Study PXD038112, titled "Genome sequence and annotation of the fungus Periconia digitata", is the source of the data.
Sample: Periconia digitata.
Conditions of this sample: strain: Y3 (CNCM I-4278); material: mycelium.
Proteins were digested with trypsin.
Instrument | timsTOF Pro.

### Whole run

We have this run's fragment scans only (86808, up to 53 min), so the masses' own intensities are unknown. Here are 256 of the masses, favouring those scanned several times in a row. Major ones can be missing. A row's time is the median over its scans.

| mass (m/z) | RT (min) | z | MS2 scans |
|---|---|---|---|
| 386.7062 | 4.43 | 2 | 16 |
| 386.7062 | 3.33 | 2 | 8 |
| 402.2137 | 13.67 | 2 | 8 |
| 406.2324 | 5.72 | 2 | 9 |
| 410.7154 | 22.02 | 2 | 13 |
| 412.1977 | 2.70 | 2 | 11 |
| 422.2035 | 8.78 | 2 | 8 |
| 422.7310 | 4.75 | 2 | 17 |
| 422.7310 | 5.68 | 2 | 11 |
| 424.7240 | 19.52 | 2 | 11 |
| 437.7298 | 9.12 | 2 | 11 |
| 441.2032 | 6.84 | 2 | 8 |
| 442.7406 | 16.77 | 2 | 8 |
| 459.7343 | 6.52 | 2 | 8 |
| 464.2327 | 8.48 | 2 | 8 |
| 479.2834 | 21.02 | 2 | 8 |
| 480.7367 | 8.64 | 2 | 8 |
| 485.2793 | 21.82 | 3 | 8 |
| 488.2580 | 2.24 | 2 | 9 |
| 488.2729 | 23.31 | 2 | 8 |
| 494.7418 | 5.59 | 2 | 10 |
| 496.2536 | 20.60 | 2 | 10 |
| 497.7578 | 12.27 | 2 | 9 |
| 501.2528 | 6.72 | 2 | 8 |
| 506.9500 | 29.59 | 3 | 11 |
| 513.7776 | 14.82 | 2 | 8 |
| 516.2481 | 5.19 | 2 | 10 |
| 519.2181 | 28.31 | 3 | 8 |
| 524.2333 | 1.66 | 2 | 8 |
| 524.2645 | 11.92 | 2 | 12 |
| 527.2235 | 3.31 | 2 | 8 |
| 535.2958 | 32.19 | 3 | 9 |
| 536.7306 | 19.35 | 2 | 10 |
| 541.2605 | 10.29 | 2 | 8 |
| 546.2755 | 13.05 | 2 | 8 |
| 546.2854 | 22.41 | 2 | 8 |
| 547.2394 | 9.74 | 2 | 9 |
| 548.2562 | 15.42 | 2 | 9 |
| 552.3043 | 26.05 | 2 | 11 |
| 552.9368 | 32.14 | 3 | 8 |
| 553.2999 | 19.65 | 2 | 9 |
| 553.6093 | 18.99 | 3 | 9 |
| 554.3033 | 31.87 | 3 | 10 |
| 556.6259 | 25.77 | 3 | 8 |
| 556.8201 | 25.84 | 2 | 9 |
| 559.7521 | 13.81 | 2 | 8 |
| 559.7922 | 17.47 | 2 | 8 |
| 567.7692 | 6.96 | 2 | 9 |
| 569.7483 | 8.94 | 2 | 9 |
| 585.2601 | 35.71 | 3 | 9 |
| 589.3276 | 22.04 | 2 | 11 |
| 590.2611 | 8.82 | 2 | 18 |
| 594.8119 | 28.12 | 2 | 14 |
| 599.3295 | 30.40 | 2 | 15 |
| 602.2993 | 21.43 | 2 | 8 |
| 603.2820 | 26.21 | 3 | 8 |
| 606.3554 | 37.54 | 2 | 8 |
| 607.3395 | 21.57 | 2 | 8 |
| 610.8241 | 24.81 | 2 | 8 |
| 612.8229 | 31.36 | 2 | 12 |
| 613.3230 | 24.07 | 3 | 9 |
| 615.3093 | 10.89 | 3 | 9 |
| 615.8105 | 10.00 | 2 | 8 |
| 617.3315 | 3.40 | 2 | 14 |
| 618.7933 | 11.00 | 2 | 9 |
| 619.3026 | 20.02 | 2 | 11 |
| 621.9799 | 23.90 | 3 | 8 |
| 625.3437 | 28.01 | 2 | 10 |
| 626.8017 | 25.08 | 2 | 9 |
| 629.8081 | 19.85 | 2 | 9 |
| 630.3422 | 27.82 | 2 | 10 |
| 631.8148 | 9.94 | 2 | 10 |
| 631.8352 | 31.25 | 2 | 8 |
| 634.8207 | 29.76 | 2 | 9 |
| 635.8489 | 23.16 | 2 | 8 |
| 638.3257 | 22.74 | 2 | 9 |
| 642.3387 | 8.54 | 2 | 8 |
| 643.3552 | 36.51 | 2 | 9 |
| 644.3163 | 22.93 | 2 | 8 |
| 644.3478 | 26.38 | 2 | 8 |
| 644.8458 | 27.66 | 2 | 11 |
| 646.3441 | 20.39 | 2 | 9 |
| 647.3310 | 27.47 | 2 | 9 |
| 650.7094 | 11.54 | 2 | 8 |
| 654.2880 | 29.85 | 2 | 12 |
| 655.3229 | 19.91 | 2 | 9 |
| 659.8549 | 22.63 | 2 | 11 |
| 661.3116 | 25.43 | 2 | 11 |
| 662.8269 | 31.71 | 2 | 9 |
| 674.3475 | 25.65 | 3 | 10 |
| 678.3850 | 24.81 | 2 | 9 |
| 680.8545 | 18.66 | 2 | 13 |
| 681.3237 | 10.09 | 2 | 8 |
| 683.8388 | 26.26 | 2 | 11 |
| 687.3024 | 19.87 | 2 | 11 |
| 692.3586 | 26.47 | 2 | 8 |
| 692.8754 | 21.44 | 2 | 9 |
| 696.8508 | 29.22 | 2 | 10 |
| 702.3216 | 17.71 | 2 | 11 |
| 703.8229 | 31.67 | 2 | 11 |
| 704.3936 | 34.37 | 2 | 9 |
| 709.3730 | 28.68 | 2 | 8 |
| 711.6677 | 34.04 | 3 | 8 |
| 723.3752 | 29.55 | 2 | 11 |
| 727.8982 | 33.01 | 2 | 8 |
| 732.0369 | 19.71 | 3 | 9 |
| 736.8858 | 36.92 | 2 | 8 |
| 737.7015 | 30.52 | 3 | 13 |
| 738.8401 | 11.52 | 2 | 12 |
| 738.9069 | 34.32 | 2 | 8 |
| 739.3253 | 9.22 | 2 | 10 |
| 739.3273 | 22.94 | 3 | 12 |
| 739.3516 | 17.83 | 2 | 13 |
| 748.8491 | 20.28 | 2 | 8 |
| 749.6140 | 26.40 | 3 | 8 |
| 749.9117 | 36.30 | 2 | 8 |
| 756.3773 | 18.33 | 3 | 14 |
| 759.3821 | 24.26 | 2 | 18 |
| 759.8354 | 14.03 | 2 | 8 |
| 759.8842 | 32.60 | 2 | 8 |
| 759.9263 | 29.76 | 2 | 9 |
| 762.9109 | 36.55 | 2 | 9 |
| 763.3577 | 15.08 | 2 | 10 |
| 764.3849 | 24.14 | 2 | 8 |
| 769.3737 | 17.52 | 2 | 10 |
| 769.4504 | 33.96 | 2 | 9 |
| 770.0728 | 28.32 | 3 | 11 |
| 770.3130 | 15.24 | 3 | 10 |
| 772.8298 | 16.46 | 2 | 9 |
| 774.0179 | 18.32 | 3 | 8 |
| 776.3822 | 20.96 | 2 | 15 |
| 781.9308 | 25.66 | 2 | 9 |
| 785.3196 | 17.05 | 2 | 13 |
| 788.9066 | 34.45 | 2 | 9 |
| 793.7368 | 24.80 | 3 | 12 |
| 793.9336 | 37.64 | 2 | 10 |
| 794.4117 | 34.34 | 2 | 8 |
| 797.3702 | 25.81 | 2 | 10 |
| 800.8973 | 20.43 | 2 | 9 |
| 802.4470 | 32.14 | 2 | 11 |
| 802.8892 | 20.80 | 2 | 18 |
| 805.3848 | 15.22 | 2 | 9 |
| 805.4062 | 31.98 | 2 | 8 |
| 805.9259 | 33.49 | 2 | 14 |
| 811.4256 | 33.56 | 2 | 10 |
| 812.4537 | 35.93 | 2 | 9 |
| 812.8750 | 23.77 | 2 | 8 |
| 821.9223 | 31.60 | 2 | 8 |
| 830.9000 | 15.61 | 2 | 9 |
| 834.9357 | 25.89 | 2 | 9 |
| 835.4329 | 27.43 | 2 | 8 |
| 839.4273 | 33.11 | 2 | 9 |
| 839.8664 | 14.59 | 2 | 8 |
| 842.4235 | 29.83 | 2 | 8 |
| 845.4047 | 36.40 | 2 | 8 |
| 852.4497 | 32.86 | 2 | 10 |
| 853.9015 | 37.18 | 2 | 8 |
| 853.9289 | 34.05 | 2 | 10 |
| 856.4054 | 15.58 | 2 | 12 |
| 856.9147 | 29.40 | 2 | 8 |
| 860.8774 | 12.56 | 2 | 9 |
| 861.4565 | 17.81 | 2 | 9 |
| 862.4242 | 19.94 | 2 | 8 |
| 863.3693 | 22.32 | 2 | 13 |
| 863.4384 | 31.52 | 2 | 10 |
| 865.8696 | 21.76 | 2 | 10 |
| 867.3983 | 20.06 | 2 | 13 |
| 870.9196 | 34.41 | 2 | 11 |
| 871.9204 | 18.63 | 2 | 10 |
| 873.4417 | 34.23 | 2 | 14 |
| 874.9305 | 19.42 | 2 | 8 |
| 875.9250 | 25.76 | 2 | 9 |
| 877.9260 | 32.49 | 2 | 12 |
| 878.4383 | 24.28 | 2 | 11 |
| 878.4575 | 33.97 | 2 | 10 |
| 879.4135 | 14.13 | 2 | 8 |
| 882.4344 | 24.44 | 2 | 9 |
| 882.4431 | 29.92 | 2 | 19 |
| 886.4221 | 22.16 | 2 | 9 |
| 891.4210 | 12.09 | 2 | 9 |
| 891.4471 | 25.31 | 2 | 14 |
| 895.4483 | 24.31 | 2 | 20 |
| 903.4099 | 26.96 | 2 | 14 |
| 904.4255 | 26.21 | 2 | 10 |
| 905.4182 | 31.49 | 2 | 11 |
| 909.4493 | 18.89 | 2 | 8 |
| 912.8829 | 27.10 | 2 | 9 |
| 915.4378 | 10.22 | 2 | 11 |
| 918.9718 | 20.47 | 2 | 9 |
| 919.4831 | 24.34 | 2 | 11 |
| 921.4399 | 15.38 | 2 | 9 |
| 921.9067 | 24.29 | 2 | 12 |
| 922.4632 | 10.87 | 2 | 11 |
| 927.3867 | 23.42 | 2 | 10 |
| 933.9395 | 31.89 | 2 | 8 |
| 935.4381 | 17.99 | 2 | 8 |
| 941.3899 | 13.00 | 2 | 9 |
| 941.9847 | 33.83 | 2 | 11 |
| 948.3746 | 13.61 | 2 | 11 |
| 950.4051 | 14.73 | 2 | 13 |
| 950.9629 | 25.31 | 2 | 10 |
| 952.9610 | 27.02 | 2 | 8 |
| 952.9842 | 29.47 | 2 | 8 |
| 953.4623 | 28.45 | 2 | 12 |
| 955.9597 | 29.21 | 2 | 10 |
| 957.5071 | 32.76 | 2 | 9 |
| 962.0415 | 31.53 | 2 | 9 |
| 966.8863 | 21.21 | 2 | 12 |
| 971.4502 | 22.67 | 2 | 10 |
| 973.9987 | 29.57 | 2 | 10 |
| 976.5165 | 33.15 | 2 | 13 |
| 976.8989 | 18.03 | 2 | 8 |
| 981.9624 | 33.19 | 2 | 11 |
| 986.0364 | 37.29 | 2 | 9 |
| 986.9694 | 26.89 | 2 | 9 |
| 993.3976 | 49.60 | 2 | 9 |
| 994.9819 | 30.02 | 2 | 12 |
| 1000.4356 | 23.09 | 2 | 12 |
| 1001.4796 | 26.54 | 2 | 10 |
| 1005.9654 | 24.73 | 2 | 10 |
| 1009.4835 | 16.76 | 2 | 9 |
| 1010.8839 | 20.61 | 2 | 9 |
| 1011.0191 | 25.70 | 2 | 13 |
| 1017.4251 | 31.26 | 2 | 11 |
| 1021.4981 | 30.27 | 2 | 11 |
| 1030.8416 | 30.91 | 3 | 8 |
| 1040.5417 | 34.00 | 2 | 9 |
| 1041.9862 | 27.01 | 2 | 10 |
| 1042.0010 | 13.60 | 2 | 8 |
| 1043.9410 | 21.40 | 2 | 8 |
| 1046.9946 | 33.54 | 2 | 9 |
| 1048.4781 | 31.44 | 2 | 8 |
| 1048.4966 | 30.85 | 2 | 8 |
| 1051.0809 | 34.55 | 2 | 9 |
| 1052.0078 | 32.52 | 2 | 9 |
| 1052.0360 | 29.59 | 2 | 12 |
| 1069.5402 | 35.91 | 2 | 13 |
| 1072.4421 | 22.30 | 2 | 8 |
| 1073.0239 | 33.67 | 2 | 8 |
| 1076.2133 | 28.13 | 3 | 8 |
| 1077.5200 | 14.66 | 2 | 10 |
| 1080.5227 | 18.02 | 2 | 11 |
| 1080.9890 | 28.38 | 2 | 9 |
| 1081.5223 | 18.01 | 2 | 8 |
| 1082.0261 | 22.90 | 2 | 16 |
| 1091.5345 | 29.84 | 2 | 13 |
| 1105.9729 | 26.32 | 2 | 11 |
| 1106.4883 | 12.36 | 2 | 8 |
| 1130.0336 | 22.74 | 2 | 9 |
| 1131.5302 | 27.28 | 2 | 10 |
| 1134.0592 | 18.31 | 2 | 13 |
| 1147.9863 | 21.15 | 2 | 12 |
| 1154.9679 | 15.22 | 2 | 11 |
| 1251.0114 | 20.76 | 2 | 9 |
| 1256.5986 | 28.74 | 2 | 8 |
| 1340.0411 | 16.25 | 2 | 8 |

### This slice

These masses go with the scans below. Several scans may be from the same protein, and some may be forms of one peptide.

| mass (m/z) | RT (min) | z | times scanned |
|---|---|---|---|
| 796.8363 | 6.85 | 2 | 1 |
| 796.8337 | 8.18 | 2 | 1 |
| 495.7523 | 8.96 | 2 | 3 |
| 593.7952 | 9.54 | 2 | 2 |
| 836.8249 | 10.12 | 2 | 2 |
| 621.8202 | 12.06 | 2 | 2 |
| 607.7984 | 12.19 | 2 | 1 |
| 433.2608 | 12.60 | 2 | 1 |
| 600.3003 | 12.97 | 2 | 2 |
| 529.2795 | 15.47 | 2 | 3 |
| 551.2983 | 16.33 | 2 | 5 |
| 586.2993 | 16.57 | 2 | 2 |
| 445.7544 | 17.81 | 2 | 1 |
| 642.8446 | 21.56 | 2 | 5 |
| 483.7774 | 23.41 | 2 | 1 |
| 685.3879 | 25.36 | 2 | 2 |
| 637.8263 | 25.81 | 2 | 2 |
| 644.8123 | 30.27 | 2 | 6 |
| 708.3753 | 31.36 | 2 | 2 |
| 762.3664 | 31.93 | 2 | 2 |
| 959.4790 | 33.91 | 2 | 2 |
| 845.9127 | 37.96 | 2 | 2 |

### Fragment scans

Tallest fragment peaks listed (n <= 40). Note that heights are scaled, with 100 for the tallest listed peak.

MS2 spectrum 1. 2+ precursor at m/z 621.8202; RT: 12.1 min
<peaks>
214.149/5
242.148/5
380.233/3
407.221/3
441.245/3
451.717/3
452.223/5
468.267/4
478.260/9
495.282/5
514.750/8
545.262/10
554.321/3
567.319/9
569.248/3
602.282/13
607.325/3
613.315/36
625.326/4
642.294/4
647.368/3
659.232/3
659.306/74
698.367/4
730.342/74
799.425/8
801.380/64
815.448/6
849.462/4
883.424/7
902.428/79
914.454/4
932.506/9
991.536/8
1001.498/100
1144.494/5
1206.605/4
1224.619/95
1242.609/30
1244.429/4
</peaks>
Assignments:
b2+	242.148
y10++	451.717
y5+	545.262
y6+	602.282
y7+	659.306
y8+	730.342
y9+	801.380
y10+	902.428
y11+	1001.498
Top hit: QIVTAAGGPDSAR
Est. probability: 99%
Also possible: nothing close

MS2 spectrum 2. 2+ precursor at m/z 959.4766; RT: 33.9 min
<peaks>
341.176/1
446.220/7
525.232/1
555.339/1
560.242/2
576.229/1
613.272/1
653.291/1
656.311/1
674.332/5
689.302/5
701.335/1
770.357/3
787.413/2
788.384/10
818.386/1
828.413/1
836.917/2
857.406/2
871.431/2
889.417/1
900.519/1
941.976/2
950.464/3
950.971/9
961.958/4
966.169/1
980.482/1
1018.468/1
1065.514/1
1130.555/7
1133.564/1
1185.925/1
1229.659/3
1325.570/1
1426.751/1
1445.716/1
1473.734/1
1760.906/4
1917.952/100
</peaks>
Assignments:
b4-H2O+	341.176
y4+	446.220
y6-H2O+	656.311
y6+	674.332
b7+	689.302
b8-H2O+	770.357
y7+	787.413
b8+	788.384
y15-NH3++	828.413
y15++	836.917
b9-H2O+	871.431
b9+	889.417
y8+	900.519
prec-H2O++	950.464
prec-NH3++	950.971
b10+	1018.468
y11+	1229.659
y13-H2O+	1426.751
prec+	1917.952
Top hit: ASSLDSQVTEIIEVSPDK
Est. probability: 90%
Also possible: nothing close

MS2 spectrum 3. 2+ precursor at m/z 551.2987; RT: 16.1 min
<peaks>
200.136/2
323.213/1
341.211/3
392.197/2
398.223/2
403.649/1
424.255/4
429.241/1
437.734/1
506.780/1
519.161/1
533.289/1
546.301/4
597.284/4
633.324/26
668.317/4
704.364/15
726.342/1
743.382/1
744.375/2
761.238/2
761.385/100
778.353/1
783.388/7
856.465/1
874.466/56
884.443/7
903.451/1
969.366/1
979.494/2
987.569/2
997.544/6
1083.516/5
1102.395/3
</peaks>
Assignments:
a2+	200.136
b3-H2O+	323.213
b3+	341.211
y9++	437.734
y5+	546.301
y6+	633.324
y7+	704.364
y8-H2O+	743.382
y8-NH3+	744.375
y8+	761.385
y9-H2O+	856.465
y9+	874.466
y10+	987.569
Top hit: NLIGASGSNIR
Est. probability: 99%
Also possible: nothing close

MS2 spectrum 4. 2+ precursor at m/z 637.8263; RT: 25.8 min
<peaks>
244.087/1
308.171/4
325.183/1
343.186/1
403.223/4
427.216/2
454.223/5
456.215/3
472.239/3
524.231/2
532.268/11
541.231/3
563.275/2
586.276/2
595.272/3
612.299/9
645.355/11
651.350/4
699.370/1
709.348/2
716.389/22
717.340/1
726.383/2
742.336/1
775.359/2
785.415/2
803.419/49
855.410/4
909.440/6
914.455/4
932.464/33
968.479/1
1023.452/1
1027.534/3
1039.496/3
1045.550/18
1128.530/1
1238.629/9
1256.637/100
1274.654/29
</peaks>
Assignments:
b3-H2O+	325.183
y4+	403.223
b4-H2O+	454.223
b4+	472.239
y5+	532.268
b6-H2O+	612.299
y6+	645.355
y7-NH3+	699.370
y7+	716.389
y8-H2O+	785.415
y8+	803.419
b8-NH3+	855.410
y9-H2O+	914.455
y9+	932.464
b9-H2O+	968.479
y10-H2O+	1027.534
b10-H2O+	1039.496
y10+	1045.550
b11+	1128.530
prec+	1274.654
Top hit: QTLESAIENAAK
Est. probability: 99%
Also possible: nothing close

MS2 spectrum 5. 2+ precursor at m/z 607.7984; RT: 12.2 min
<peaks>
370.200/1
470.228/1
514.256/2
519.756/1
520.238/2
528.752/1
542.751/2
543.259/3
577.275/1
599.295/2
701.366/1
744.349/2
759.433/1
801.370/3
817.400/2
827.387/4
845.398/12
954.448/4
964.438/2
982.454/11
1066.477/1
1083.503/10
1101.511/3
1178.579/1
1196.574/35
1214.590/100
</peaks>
Assignments:
b4+	514.256
b6+	744.349
a7+	817.400
b7-H2O+	827.387
b7+	845.398
b8-H2O+	964.438
b8+	982.454
b9-NH3+	1066.477
b9+	1083.503
prec+	1214.590
Top hit: RLEDETTHTL
Est. probability: 99%
Also possible: nothing close

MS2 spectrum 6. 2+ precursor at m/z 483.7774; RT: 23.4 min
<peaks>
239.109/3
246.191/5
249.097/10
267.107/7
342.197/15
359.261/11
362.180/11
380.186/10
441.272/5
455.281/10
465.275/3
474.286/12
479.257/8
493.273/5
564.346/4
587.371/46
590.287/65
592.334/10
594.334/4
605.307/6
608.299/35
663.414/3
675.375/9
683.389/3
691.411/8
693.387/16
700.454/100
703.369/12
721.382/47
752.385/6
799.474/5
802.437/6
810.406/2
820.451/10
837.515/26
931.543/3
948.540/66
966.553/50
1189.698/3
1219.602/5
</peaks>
Assignments:
a2+	239.109
b2-H2O+	249.097
b2+	267.107
internal ILD	342.197
y3+	359.261
b3-H2O+	362.180
b3+	380.186
internal ILDL	455.281
a4+	465.275
y4+	474.286
internal HILD	479.257
b4+	493.273
y5+	587.371
b5-H2O+	590.287
b5+	608.299
a6+	693.387
y6+	700.454
b6-H2O+	703.369
b6+	721.382
b7-H2O+	802.437
b7+	820.451
y7+	837.515
prec+	966.553
Top hit: EHILDLVK
Est. probability: 99%
Also possible: nothing close

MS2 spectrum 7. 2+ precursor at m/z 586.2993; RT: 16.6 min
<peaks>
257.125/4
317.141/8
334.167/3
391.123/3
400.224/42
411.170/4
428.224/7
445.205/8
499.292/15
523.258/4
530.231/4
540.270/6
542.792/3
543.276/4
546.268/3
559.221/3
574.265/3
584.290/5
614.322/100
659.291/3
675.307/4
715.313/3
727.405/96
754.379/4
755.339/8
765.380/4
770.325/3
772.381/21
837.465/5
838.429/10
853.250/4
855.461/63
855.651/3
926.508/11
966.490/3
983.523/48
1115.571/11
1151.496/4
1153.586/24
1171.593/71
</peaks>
Assignments:
internal GAQ	257.125
b4+	317.141
y4+	400.224
b5+	445.205
y5+	499.292
b6-H2O+	540.270
y11++	542.792
y6+	614.322
y7+	727.405
b8-H2O+	754.379
b8-NH3+	755.339
b8+	772.381
y8-H2O+	837.465
y8-NH3+	838.429
y8+	855.461
y9+	926.508
y10-NH3+	966.490
y10+	983.523
prec+	1171.593
Top hit: STGAQIDVPGAR
Est. probability: 99%
Also possible: nothing close

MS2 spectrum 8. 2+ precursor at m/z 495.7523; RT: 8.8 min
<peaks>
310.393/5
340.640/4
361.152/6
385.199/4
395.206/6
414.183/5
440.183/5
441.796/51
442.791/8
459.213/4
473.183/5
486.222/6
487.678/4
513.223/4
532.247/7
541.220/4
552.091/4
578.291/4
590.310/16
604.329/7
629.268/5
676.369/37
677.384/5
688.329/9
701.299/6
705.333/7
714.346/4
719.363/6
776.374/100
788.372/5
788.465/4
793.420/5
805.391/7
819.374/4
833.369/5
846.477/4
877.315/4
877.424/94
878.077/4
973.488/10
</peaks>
Assignments:
y6+	590.310
y7+	719.363
y8+	776.374
y9+	877.424
Top hit: ITGEADSVAK
Est. probability: 90%
Also possible: nothing close

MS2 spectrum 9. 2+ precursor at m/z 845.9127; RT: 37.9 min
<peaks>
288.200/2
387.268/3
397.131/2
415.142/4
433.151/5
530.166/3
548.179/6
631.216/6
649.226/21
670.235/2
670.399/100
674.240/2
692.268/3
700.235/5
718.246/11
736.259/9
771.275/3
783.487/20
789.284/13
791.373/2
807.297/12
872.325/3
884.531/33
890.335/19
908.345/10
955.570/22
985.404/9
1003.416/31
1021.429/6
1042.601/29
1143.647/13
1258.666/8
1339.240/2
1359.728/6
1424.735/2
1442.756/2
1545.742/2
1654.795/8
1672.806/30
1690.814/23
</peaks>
Assignments:
y2+	288.200
y3+	387.268
b4-H2O+	415.142
b4+	433.151
b5-H2O+	530.166
b5+	548.179
b6-H2O+	631.216
b6+	649.226
y5+	670.399
b7-H2O+	718.246
b7+	736.259
y6+	783.487
b8-H2O+	789.284
b8+	807.297
y7+	884.531
b9-H2O+	890.335
b9+	908.345
y8+	955.570
b10-H2O+	1003.416
b10+	1021.429
y9+	1042.601
y10+	1143.647
y11+	1258.666
y12+	1359.728
y13-H2O+	1442.756
prec+	1690.814
Top hit: DDTTDTSATIPWVLR
Est. probability: 99%
Also possible: nothing close

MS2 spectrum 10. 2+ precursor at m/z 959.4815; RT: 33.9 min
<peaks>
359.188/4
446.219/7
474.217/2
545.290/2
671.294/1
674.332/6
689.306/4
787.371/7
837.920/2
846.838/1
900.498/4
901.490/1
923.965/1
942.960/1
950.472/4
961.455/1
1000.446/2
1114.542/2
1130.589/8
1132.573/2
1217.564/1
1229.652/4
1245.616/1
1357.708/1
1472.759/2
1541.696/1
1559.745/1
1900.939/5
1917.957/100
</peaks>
The same precursor as scan 2 and at about the same time. Recurring here: scan 2's b7+, y4+, y6+, y8+ and y11+.
Assignments:
b4+	359.188
y4+	446.219
b5+	474.217
y5+	545.290
b7-H2O+	671.294
y6+	674.332
b7+	689.306
y8+	900.498
y17++	923.965
prec-H2O++	950.472
b10-H2O+	1000.446
y10+	1130.589
y11+	1229.652
y12+	1357.708
prec+	1917.957
Top hit: ASSLDSQVTEIIEVSPDK
Est. probability: 99%
Also possible: nothing close

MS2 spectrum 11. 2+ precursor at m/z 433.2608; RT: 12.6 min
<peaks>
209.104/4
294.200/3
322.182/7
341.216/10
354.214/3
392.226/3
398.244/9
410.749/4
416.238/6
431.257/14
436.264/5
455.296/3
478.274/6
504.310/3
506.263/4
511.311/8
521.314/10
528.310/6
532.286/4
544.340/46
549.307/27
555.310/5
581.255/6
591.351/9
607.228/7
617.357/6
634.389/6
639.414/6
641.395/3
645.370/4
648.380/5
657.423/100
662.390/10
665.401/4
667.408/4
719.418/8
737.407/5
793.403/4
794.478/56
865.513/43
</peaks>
Assignments:
b2+	209.104
b3+	322.182
internal ILN	341.216
y4+	431.257
internal HILN	478.274
a5+	521.314
b5-NH3+	532.286
y5+	544.340
b5+	549.307
b6-NH3+	645.370
y6+	657.423
b6+	662.390
b7+	719.418
y7+	794.478
prec+	865.513
Top hit: AHILNLGK
Est. probability: 99%
Also possible: nothing close

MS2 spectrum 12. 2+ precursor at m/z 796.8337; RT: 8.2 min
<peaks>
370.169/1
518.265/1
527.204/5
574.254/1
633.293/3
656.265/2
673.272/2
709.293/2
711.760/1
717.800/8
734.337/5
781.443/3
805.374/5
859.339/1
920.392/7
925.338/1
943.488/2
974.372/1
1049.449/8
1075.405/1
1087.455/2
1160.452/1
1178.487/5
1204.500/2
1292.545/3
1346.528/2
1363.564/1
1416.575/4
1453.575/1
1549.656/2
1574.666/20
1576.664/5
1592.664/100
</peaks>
Assignments:
y5+	518.265
b6-NH3+	527.204
y6+	633.293
b7+	673.272
y14-NH3++	709.293
y14++	717.800
y7+	734.337
y8+	805.374
b9+	859.339
y9+	920.392
y10+	1049.449
b11+	1075.405
y11+	1178.487
y12+	1292.545
y13-NH3+	1346.528
y13+	1363.564
y14-H2O+	1416.575
prec+	1592.664
Top hit: SAAANEEDATDGASQR
Est. probability: 99%
Also possible: nothing close

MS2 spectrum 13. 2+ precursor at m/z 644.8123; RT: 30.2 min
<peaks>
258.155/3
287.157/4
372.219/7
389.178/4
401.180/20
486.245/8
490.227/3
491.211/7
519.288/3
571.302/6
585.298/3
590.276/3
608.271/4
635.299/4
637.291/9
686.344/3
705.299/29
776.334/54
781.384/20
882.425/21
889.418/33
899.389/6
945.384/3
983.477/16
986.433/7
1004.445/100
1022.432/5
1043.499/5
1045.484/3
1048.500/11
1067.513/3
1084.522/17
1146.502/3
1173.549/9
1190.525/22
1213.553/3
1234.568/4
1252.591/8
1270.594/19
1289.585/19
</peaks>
Assignments:
y3+	372.219
b4-H2O+	389.178
b5-H2O+	490.227
y4+	519.288
b6-H2O+	637.291
y6+	781.384
y7+	882.425
b8-H2O+	899.389
y8+	983.477
y9-NH3+	1067.513
y9+	1084.522
Top hit: GFTTTFDFPQK
Est. probability: 99%
Also possible: nothing close
Probable second peptide in the scan: VWDLADVDGDGK, charge 2, m/z 645.30; its peaks: b3+ 401.180, b5+ 585.298, y6+ 590.276, y7+ 705.299, y8+ 776.334, y9+ 889.418, y10+ 1004.445, y11+ 1190.525

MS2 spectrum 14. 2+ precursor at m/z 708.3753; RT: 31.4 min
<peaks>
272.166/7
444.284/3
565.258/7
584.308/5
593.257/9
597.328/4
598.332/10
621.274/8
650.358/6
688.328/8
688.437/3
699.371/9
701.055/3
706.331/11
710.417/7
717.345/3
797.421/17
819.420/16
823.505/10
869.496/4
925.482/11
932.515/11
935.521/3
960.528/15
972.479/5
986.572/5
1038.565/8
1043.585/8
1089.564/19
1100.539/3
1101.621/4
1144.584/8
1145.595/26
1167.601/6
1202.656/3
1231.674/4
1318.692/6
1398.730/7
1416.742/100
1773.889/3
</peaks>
Assignments:
a6+	565.258
b6+	593.257
y5+	597.328
b7-H2O+	688.328
prec-H2O++	699.371
b7+	706.331
y6+	710.417
b8+	819.420
y7+	823.505
b9+	932.515
y8+	986.572
y9+	1043.585
b11+	1144.584
y11+	1231.674
y12+	1318.692
Top hit: PSSTGYLILPDPR
Est. probability: 99%
Also possible: nothing close

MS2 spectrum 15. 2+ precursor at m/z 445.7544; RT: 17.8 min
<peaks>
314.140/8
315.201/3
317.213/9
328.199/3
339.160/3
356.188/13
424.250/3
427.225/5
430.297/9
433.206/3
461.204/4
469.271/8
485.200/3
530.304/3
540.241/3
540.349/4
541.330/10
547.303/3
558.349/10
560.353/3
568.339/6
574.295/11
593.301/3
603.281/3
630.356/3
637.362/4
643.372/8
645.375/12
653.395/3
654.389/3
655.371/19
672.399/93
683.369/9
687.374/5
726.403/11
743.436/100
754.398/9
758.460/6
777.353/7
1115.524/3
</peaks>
Assignments:
internal ANQ	314.140
y3+	317.213
internal NQL	356.188
internal ANQL	427.225
y4+	430.297
b4+	461.204
internal NQLI	469.271
y5-NH3+	541.330
y5+	558.349
b5+	574.295
y6-NH3+	655.371
y6+	672.399
b6+	687.374
y7-NH3+	726.403
y7+	743.436
Top hit: FANQLIGK
Est. probability: 99%
Also possible: nothing close

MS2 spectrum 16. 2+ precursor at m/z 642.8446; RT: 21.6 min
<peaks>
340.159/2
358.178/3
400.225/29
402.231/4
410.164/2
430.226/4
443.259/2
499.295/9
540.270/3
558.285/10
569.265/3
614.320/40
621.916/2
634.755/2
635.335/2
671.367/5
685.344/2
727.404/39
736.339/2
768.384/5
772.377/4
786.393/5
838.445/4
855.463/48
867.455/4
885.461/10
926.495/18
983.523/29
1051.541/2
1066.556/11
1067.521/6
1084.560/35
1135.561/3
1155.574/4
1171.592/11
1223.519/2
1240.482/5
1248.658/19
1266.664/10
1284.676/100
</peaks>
Against scan 7, this peptide measures about 113.09 Da heavier. Recurring here: that scan's y4+, y5+, y6+, y7+, y8+, y9+ and y10+. Shifted by that mass: scan 7's b4+ to 430.226 (b5+ here), b5+ to 558.285 (b6+ here), b8+ to 885.461 (b9+ here).
Assignments:
y4+	400.225
a5+	402.231
b5+	430.226
y5+	499.295
b6-H2O+	540.270
b6+	558.285
y6+	614.320
b7+	671.367
y7+	727.404
b8-H2O+	768.384
b8+	786.393
y8+	855.463
b9-H2O+	867.455
b9+	885.461
y9+	926.495
y10+	983.523
y11-H2O+	1066.556
y11+	1084.560
y12+	1171.592
prec+	1284.676
Top hit: LSTGAQIDVPGAR
Est. probability: 99%
Also possible: nothing close

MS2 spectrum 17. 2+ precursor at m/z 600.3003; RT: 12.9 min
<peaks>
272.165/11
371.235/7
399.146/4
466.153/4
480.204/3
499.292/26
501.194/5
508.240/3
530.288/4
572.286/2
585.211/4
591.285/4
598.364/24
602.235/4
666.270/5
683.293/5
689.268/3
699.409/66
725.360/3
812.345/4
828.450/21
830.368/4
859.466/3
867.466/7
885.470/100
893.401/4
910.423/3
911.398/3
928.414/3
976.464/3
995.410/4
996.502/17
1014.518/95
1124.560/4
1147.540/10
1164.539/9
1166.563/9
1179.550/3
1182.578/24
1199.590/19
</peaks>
Assignments:
y2+	272.165
y3+	371.235
y4+	499.292
b5+	501.194
b6-NH3+	585.211
prec-H2O++	591.285
y5+	598.364
b6+	602.235
b7-H2O+	683.293
y6+	699.409
b8-NH3+	812.345
y7+	828.450
y8-H2O+	867.466
y8+	885.470
b9-H2O+	910.423
b9-NH3+	911.398
b9+	928.414
y9-H2O+	996.502
y9+	1014.518
y10-H2O+	1124.560
prec+	1199.590
Top hit: GQEGETVQVPR
Est. probability: 99%
Also possible: nothing close

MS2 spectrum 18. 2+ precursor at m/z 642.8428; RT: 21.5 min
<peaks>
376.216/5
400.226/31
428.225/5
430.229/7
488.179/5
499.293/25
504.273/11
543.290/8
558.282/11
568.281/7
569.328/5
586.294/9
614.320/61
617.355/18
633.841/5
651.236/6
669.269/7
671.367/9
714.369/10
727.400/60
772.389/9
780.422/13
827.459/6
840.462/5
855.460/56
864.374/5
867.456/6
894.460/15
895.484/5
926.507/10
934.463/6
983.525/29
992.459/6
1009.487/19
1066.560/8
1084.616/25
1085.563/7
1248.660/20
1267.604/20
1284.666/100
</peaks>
The same precursor as scan 16 and at about the same time. Recurring here: that scan's b7+, y4+, y5+, y6+, y7+, y8+, y9+ and y10+.
Assignments:
y4+	400.226
b5+	430.229
y5+	499.293
b6+	558.282
y12++	586.294
y6+	614.320
prec-H2O++	633.841
b7+	671.367
y7+	727.400
y8+	855.460
b9-H2O+	867.456
y9+	926.507
y10+	983.525
y11-H2O+	1066.560
Top hit: LSTGAQIDVPGAR
Est. probability: 99%
Also possible: nothing close

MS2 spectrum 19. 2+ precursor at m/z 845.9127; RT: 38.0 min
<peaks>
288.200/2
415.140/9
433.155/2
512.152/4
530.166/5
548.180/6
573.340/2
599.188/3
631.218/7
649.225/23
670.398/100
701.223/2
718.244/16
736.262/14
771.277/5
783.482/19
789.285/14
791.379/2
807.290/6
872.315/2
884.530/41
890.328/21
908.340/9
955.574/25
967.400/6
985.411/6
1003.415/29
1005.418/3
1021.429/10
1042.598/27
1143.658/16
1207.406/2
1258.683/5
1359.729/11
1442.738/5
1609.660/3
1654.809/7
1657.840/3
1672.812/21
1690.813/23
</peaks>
Same precursor as scan 9 and at about the same time. The peaks in common include scan 9's y5+, y6+, y7+, y8+, y9+, y10+, y11+ and y12+.
Assignments:
y2+	288.200
b4-H2O+	415.140
b4+	433.155
b5-H2O+	530.166
b5+	548.180
y4+	573.340
b6-H2O+	631.218
b6+	649.225
y5+	670.398
b7-H2O+	718.244
b7+	736.262
y6+	783.482
b8-H2O+	789.285
b8+	807.290
y7+	884.530
b9-H2O+	890.328
b9+	908.340
y8+	955.574
b10-H2O+	1003.415
b10+	1021.429
y9+	1042.598
y10+	1143.658
y11+	1258.683
y12+	1359.729
y13-H2O+	1442.738
prec+	1690.813
Top hit: DDTTDTSATIPWVLR
Est. probability: 99%
Also possible: nothing close

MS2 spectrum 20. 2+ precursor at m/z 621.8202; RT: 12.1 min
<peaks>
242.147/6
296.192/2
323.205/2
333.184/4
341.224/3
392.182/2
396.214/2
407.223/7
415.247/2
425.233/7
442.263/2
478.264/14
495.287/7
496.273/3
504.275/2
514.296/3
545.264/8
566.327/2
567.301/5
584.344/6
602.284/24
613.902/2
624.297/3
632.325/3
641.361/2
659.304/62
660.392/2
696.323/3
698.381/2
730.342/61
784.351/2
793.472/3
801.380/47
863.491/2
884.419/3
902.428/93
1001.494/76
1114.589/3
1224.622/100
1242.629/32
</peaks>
Same precursor as scan 1 and at about the same time. Shared peaks include that scan's b2+, y5+, y6+, y7+, y8+, y9+, y10+ and y11+.
Assignments:
b2+	242.147
b3-H2O+	323.205
y3+	333.184
b3+	341.224
y9-H2O++	392.182
b4-NH3+	425.233
b4+	442.263
b5-H2O+	495.287
b5-NH3+	496.273
y5+	545.264
b6-H2O+	566.327
b6-NH3+	567.301
b6+	584.344
y6+	602.284
b7+	641.361
y7+	659.304
b8+	698.381
y8+	730.342
y9-NH3+	784.351
y9+	801.380
y10-H2O+	884.419
y10+	902.428
y11+	1001.494
y12+	1114.589
prec+	1242.629
Top hit: QIVTAAGGPDSAR
Est. probability: 99%
Also possible: nothing close

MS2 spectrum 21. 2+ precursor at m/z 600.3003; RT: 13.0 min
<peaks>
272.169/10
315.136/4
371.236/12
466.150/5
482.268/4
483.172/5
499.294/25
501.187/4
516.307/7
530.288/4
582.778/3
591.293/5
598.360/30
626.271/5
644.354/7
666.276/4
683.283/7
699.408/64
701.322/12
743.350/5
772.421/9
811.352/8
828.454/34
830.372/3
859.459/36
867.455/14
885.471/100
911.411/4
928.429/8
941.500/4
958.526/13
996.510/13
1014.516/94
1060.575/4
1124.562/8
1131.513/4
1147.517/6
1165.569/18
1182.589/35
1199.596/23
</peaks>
The same precursor as scan 17 and at about the same time. The peaks in common include scan 17's y2+, y3+, y4+, y5+, y6+, y7+, y8+ and y9+.
Assignments:
y2+	272.169
y3+	371.236
y4-NH3+	482.268
b5-H2O+	483.172
y4+	499.294
b5+	501.187
prec-H2O++	591.293
y5+	598.360
b7-H2O+	683.283
y6+	699.408
b8-H2O+	811.352
y7+	828.454
y8-H2O+	867.455
y8+	885.471
b9-NH3+	911.411
b9+	928.429
y9-H2O+	996.510
y9+	1014.516
y10-H2O+	1124.562
prec+	1199.596
Top hit: GQEGETVQVPR
Est. probability: 99%
Also possible: nothing close

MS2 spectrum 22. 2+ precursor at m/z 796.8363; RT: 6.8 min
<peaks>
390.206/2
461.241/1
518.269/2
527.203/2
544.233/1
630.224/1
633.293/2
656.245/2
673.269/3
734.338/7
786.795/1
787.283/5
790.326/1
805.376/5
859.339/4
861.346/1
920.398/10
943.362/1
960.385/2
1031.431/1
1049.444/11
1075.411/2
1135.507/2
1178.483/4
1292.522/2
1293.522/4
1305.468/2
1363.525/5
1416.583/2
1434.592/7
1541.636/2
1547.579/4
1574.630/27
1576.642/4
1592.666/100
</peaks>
Same precursor as scan 12. Recurring here: that scan's y5+, y6+, y7+, y8+, y9+, y10+, y11+ and y12+.
Assignments:
y3+	390.206
y4+	461.241
y5+	518.269
b6-NH3+	527.203
b6+	544.233
y6+	633.293
b7-NH3+	656.245
b7+	673.269
y7+	734.338
y8+	805.376
b9+	859.339
y9+	920.398
b10-NH3+	943.362
b10+	960.385
y10-H2O+	1031.431
y10+	1049.444
b11+	1075.411
y11+	1178.483
y12+	1292.522
y14-H2O+	1416.583
y14+	1434.592
prec+	1592.666
Top hit: SAAANEEDATDGASQR
Est. probability: 99%
Also possible: nothing close

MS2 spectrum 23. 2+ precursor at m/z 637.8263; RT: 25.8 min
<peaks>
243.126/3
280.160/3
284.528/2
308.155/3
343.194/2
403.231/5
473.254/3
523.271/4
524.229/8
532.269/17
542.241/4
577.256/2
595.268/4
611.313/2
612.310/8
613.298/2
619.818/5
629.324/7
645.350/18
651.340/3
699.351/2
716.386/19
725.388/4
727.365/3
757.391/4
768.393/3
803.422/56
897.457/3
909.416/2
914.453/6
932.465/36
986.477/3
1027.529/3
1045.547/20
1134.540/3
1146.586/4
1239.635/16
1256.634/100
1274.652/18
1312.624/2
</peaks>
Same precursor as scan 4 and at about the same time. The peaks in common include that scan's y4+, y5+, y6+, y7+, y8+, y9+ and y10+.
Assignments:
b3+	343.194
y4+	403.231
y10++	523.271
y5+	532.269
b5-NH3+	542.241
b6-H2O+	612.310
prec-NH3++	629.324
y6+	645.350
y7-NH3+	699.351
y7+	716.386
b7-H2O+	725.388
y8+	803.422
y9-H2O+	914.453
y9+	932.465
b9+	986.477
y10-H2O+	1027.529
y10+	1045.547
y11+	1146.586
prec+	1274.652
Top hit: QTLESAIENAAK
Est. probability: 99%
Also possible: nothing close

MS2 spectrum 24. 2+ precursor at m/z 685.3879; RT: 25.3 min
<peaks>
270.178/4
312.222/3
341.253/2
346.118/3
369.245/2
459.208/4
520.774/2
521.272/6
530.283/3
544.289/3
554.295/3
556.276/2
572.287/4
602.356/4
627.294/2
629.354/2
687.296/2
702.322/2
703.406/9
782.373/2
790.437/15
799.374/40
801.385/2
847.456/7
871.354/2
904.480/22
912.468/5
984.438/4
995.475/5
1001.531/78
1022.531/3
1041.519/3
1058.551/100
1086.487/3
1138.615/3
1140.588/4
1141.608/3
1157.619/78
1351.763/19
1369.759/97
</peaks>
Assignments:
b3+	312.222
a4+	341.253
b4+	369.245
y11-H2O++	520.774
y11-NH3++	521.272
y5+	602.356
y6+	703.406
y7+	790.437
y8+	847.456
y9+	904.480
y10+	1001.531
y11-NH3+	1041.519
y11+	1058.551
y12-NH3+	1140.588
y12+	1157.619
Top hit: LVVGPGGSTINSIR
Est. probability: 99%
Also possible: nothing close
Probable second peptide in the scan: TEDLLPPDDVEK, charge 2, m/z 685.83; its peaks: b4+ 459.208, b5+ 572.287, y6+ 702.322, y7+ 799.374

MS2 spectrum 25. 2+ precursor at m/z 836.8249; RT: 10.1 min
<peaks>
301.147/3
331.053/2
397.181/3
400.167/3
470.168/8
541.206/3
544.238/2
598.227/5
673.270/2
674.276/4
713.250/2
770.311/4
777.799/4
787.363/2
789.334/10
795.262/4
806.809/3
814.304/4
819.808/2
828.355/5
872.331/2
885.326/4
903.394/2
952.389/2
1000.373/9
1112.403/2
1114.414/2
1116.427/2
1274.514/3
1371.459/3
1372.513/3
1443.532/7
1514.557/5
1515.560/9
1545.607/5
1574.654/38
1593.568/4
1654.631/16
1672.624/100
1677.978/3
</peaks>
Compared with scan 22, this peptide measures about 79.98 Da heavier. Recurring here: scan 22's b6+ and b7+. Shifted by that mass: scan 22's y4+ to 541.206, y7+ to 814.304, y9+ to 1000.373, y12+ to 1372.513, y14+ to 1514.557.
Assignments:
b4+	301.147
b5-H2O+	397.181
y3+	470.168
y4+	541.206
b6+	544.238
y5+	598.227
b7+	673.270
y6+	713.250
y8-H3PO4+	787.363
y7+	814.304
y8+	885.326
y9+	1000.373
y10-NH3+	1112.403
b12-H2O+	1114.414
y12-H3PO4+	1274.514
y12+	1372.513
y13+	1443.532
y14+	1514.557
y14+ M+1	1515.560
prec+	1672.624
Top hit: SAAANEEDATDGAS[Phospho]QR
Est. probability: 95%
Also possible: nothing close

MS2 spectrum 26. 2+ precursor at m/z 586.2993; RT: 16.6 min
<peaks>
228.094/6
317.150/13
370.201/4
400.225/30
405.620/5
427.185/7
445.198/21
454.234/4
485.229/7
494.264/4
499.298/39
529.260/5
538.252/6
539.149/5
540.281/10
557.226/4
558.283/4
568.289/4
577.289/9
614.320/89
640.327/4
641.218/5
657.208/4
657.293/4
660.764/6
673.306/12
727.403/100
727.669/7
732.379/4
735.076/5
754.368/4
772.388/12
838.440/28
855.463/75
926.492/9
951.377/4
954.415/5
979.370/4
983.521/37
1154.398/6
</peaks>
The same precursor as scan 7 and at about the same time. Shared peaks include that scan's b8+, y4+, y5+, y6+, y7+, y8+, y9+ and y10+.
Assignments:
b3-H2O+	228.094
b4+	317.150
y4+	400.225
b5-H2O+	427.185
b5+	445.198
y5+	499.298
b6-H2O+	540.281
b6+	558.283
prec-H2O++	577.289
y6+	614.320
b7+	673.306
y7+	727.403
b8-H2O+	754.368
b8+	772.388
y8-NH3+	838.440
y8+	855.463
y9+	926.492
y10+	983.521
Top hit: STGAQIDVPGAR
Est. probability: 99%
Also possible: nothing close

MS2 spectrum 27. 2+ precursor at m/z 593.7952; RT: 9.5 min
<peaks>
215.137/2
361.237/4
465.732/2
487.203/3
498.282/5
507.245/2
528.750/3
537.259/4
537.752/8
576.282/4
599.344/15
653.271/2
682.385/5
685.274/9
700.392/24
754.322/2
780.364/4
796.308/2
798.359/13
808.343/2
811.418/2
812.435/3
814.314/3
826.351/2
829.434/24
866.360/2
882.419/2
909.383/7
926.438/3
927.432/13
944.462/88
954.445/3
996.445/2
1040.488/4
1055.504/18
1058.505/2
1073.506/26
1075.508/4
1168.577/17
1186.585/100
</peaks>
Assignments:
a2+	215.137
y3+	361.237
b4+	487.203
y9-NH3++	528.750
y9++	537.259
y5+	599.344
y6-H2O+	682.385
y6+	700.392
a7+	798.359
b7-H2O+	808.343
y7-H2O+	811.418
b7+	826.351
y7+	829.434
b8-H2O+	909.383
y8-H2O+	926.438
y8-NH3+	927.432
y8+	944.462
b9+	1040.488
y9-H2O+	1055.504
y9+	1073.506
prec+	1186.585
Top hit: LEDETTHTLK
Est. probability: 99%
Also possible: nothing close

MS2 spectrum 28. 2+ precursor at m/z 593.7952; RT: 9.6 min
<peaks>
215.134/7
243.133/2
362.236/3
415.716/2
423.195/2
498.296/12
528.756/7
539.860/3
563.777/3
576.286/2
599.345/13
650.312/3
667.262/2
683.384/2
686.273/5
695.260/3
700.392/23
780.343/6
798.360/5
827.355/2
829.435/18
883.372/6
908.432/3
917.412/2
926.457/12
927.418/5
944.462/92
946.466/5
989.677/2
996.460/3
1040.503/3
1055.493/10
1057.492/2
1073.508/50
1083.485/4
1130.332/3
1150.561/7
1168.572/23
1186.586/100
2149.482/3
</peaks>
Same precursor as scan 27 and at about the same time. The peaks in common include scan 27's b9+, y5+, y6+, y7+, y8+ and y9+.
Assignments:
a2+	215.134
b2+	243.133
y4+	498.296
y5+	599.345
y6+	700.392
y7+	829.435
y8-H2O+	926.457
b8+	927.418
y8+	944.462
b9+	1040.503
y9-H2O+	1055.493
y9+	1073.508
prec+	1186.586
Top hit: LEDETTHTLK
Est. probability: 99%
Also possible: nothing close

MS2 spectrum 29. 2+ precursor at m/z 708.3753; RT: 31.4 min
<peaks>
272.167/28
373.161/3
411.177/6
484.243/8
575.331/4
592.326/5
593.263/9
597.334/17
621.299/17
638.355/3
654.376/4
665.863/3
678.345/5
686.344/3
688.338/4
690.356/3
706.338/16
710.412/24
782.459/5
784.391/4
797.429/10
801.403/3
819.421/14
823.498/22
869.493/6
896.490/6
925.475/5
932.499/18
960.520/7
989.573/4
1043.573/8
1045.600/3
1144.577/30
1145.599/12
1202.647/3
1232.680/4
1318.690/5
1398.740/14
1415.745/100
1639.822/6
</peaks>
Same precursor as scan 14 and at about the same time. Recurring here: scan 14's b8+, b9+, b11+, y5+, y6+, y7+, y9+ and y12+.
Assignments:
y2+	272.167
b4+	373.161
y4+	484.243
b6+	593.263
y5+	597.334
b7-H2O+	688.338
b7+	706.338
y6+	710.412
b8-H2O+	801.403
b8+	819.421
y7+	823.498
b9+	932.499
y9+	1043.573
b11+	1144.577
y12+	1318.690
prec+	1415.745
Top hit: PSSTGYLILPDPR
Est. probability: 99%
Also possible: nothing close

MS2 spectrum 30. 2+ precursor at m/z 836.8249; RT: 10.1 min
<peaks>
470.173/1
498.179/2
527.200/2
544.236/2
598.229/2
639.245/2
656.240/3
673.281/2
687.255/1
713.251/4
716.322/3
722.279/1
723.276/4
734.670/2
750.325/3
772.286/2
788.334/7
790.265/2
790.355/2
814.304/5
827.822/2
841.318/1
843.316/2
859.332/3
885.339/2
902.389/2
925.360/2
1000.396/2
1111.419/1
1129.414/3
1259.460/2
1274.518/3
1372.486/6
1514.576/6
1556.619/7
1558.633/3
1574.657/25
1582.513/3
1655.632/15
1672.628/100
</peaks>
The same precursor as scan 25 and at about the same time. The peaks in common include that scan's b7+, y3+, y5+, y6+, y7+, y8+, y12+ and y14+.
Assignments:
y3+	470.173
b6-NH3+	527.200
b6+	544.236
y5+	598.229
b7-NH3+	656.240
b7+	673.281
y6+	713.251
y7-H3PO4+	716.322
y13++	722.279
y7+	814.304
prec-H2O++	827.822
b9-H2O+	841.318
b9+	859.332
y8+	885.339
y9-H3PO4+	902.389
y10-H2O+	1111.419
y10+	1129.414
y12-H3PO4+	1274.518
y12+	1372.486
y14+	1514.576
prec+	1672.628
Top hit: SAAANEEDATDGAS[Phospho]QR
Est. probability: 95%
Also possible: nothing close

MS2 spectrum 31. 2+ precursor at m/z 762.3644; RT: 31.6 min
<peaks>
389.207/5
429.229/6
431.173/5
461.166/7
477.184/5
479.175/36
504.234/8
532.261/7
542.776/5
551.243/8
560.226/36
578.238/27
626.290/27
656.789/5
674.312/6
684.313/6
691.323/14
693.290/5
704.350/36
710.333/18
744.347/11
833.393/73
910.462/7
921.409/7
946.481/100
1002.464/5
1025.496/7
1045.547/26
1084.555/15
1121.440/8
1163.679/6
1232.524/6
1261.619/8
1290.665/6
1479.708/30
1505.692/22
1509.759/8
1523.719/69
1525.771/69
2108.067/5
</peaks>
Assignments:
y3+	389.207
internal DTVI	429.229
internal DDTV	431.173
b4-H2O+	461.166
b4+	479.175
y4+	504.234
b5-H2O+	560.226
b5+	578.238
b6+	691.323
y6+	704.350
y7+	833.393
b8+	921.409
y8+	946.481
b9-H2O+	1002.464
y9+	1045.547
y11+	1261.619
Top hit: FDDTVIETVDVDR
Est. probability: 99%
Also possible: nothing close

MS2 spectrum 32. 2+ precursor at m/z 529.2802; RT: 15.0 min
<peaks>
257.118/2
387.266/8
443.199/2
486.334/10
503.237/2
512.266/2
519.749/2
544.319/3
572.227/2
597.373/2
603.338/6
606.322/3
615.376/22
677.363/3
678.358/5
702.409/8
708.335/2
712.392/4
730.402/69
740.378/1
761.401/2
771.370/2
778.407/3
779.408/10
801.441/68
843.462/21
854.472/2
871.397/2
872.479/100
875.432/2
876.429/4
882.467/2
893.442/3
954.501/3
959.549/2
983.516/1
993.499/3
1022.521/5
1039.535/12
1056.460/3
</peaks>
Assignments:
b3+	257.118
y3+	387.266
y4+	486.334
b6+	572.227
y5-H2O+	597.373
y5+	615.376
y6-H2O+	712.392
y6+	730.402
y7+	801.441
y8-H2O+	854.472
y8+	872.479
y9-NH3+	983.516
Top hit: GQAADEVVIR
Est. probability: 99%
Also possible: nothing close

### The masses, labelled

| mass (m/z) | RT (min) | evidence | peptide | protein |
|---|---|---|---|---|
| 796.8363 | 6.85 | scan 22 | SAAANEEDATDGASQR | K Homology domain-containing protein (A0A9W4XKT4) |
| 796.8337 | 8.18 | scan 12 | SAAANEEDATDGASQR | K Homology domain-containing protein (A0A9W4XKT4) |
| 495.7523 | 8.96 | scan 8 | ITGEADSVAK | K Homology domain-containing protein (A0A9W4XKT4) |
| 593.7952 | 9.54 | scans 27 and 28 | LEDETTHTLK | K Homology domain-containing protein (A0A9W4XKT4) |
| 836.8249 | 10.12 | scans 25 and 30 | SAAANEEDATDGAS[Phospho]QR | K Homology domain-containing protein (A0A9W4XKT4) |
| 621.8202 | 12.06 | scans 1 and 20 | QIVTAAGGPDSAR | K Homology domain-containing protein (A0A9W4XKT4) |
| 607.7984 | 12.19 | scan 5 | RLEDETTHTL | K Homology domain-containing protein (A0A9W4XKT4) |
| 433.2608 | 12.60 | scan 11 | AHILNLGK | K Homology domain-containing protein (A0A9W4XKT4) |
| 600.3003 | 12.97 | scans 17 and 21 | GQEGETVQVPR | K Homology domain-containing protein (A0A9W4XKT4) |
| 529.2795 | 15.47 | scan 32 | GQAADEVVIR | K Homology domain-containing protein (A0A9W4XKT4) |
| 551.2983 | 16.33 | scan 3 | NLIGASGSNIR | K Homology domain-containing protein (A0A9W4XKT4) |
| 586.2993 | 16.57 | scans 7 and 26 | STGAQIDVPGAR | K Homology domain-containing protein (A0A9W4XKT4) |
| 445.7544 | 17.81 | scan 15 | FANQLIGK | K Homology domain-containing protein (A0A9W4XKT4) |
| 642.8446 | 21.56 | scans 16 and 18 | LSTGAQIDVPGAR | K Homology domain-containing protein (A0A9W4XKT4) |
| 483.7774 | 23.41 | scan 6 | EHILDLVK | K Homology domain-containing protein (A0A9W4XKT4) |
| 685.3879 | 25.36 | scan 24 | LVVGPGGSTINSIR | K Homology domain-containing protein (A0A9W4XKT4) |
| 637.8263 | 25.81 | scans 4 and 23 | QTLESAIENAAK | K Homology domain-containing protein (A0A9W4XKT4) |
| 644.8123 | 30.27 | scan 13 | GFTTTFDFPQK | K Homology domain-containing protein (A0A9W4XKT4) |
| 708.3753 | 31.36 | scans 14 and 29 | PSSTGYLILPDPR | K Homology domain-containing protein (A0A9W4XKT4) |
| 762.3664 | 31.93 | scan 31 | FDDTVIETVDVDR | K Homology domain-containing protein (A0A9W4XKT4) |
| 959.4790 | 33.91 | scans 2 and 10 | ASSLDSQVTEIIEVSPDK | K Homology domain-containing protein (A0A9W4XKT4) |
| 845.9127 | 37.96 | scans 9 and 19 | DDTTDTSATIPWVLR | K Homology domain-containing protein (A0A9W4XKT4) |

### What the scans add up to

- Scans 1, 2, 3, 4, 5, 6, 7, 8, 9, 10, 11, 12, 13, 14, 15, 16, 17, 18, 19, 20, 21, 22, 23, 24, 25, 26, 27, 28, 29, 30, 31 and 32: 20 peptides of K Homology domain-containing protein (PDIGIT_LOCUS5230, A0A9W4XKT4). These scans cover residues 731-749, 786-804, 837-852, 856-865, 917-929, 963-975, 980-1003, 1041-1058, 1098-1107, 1110-1128, 1204-1218, 1229-1253 and 1257-1270 of its 1320 residues.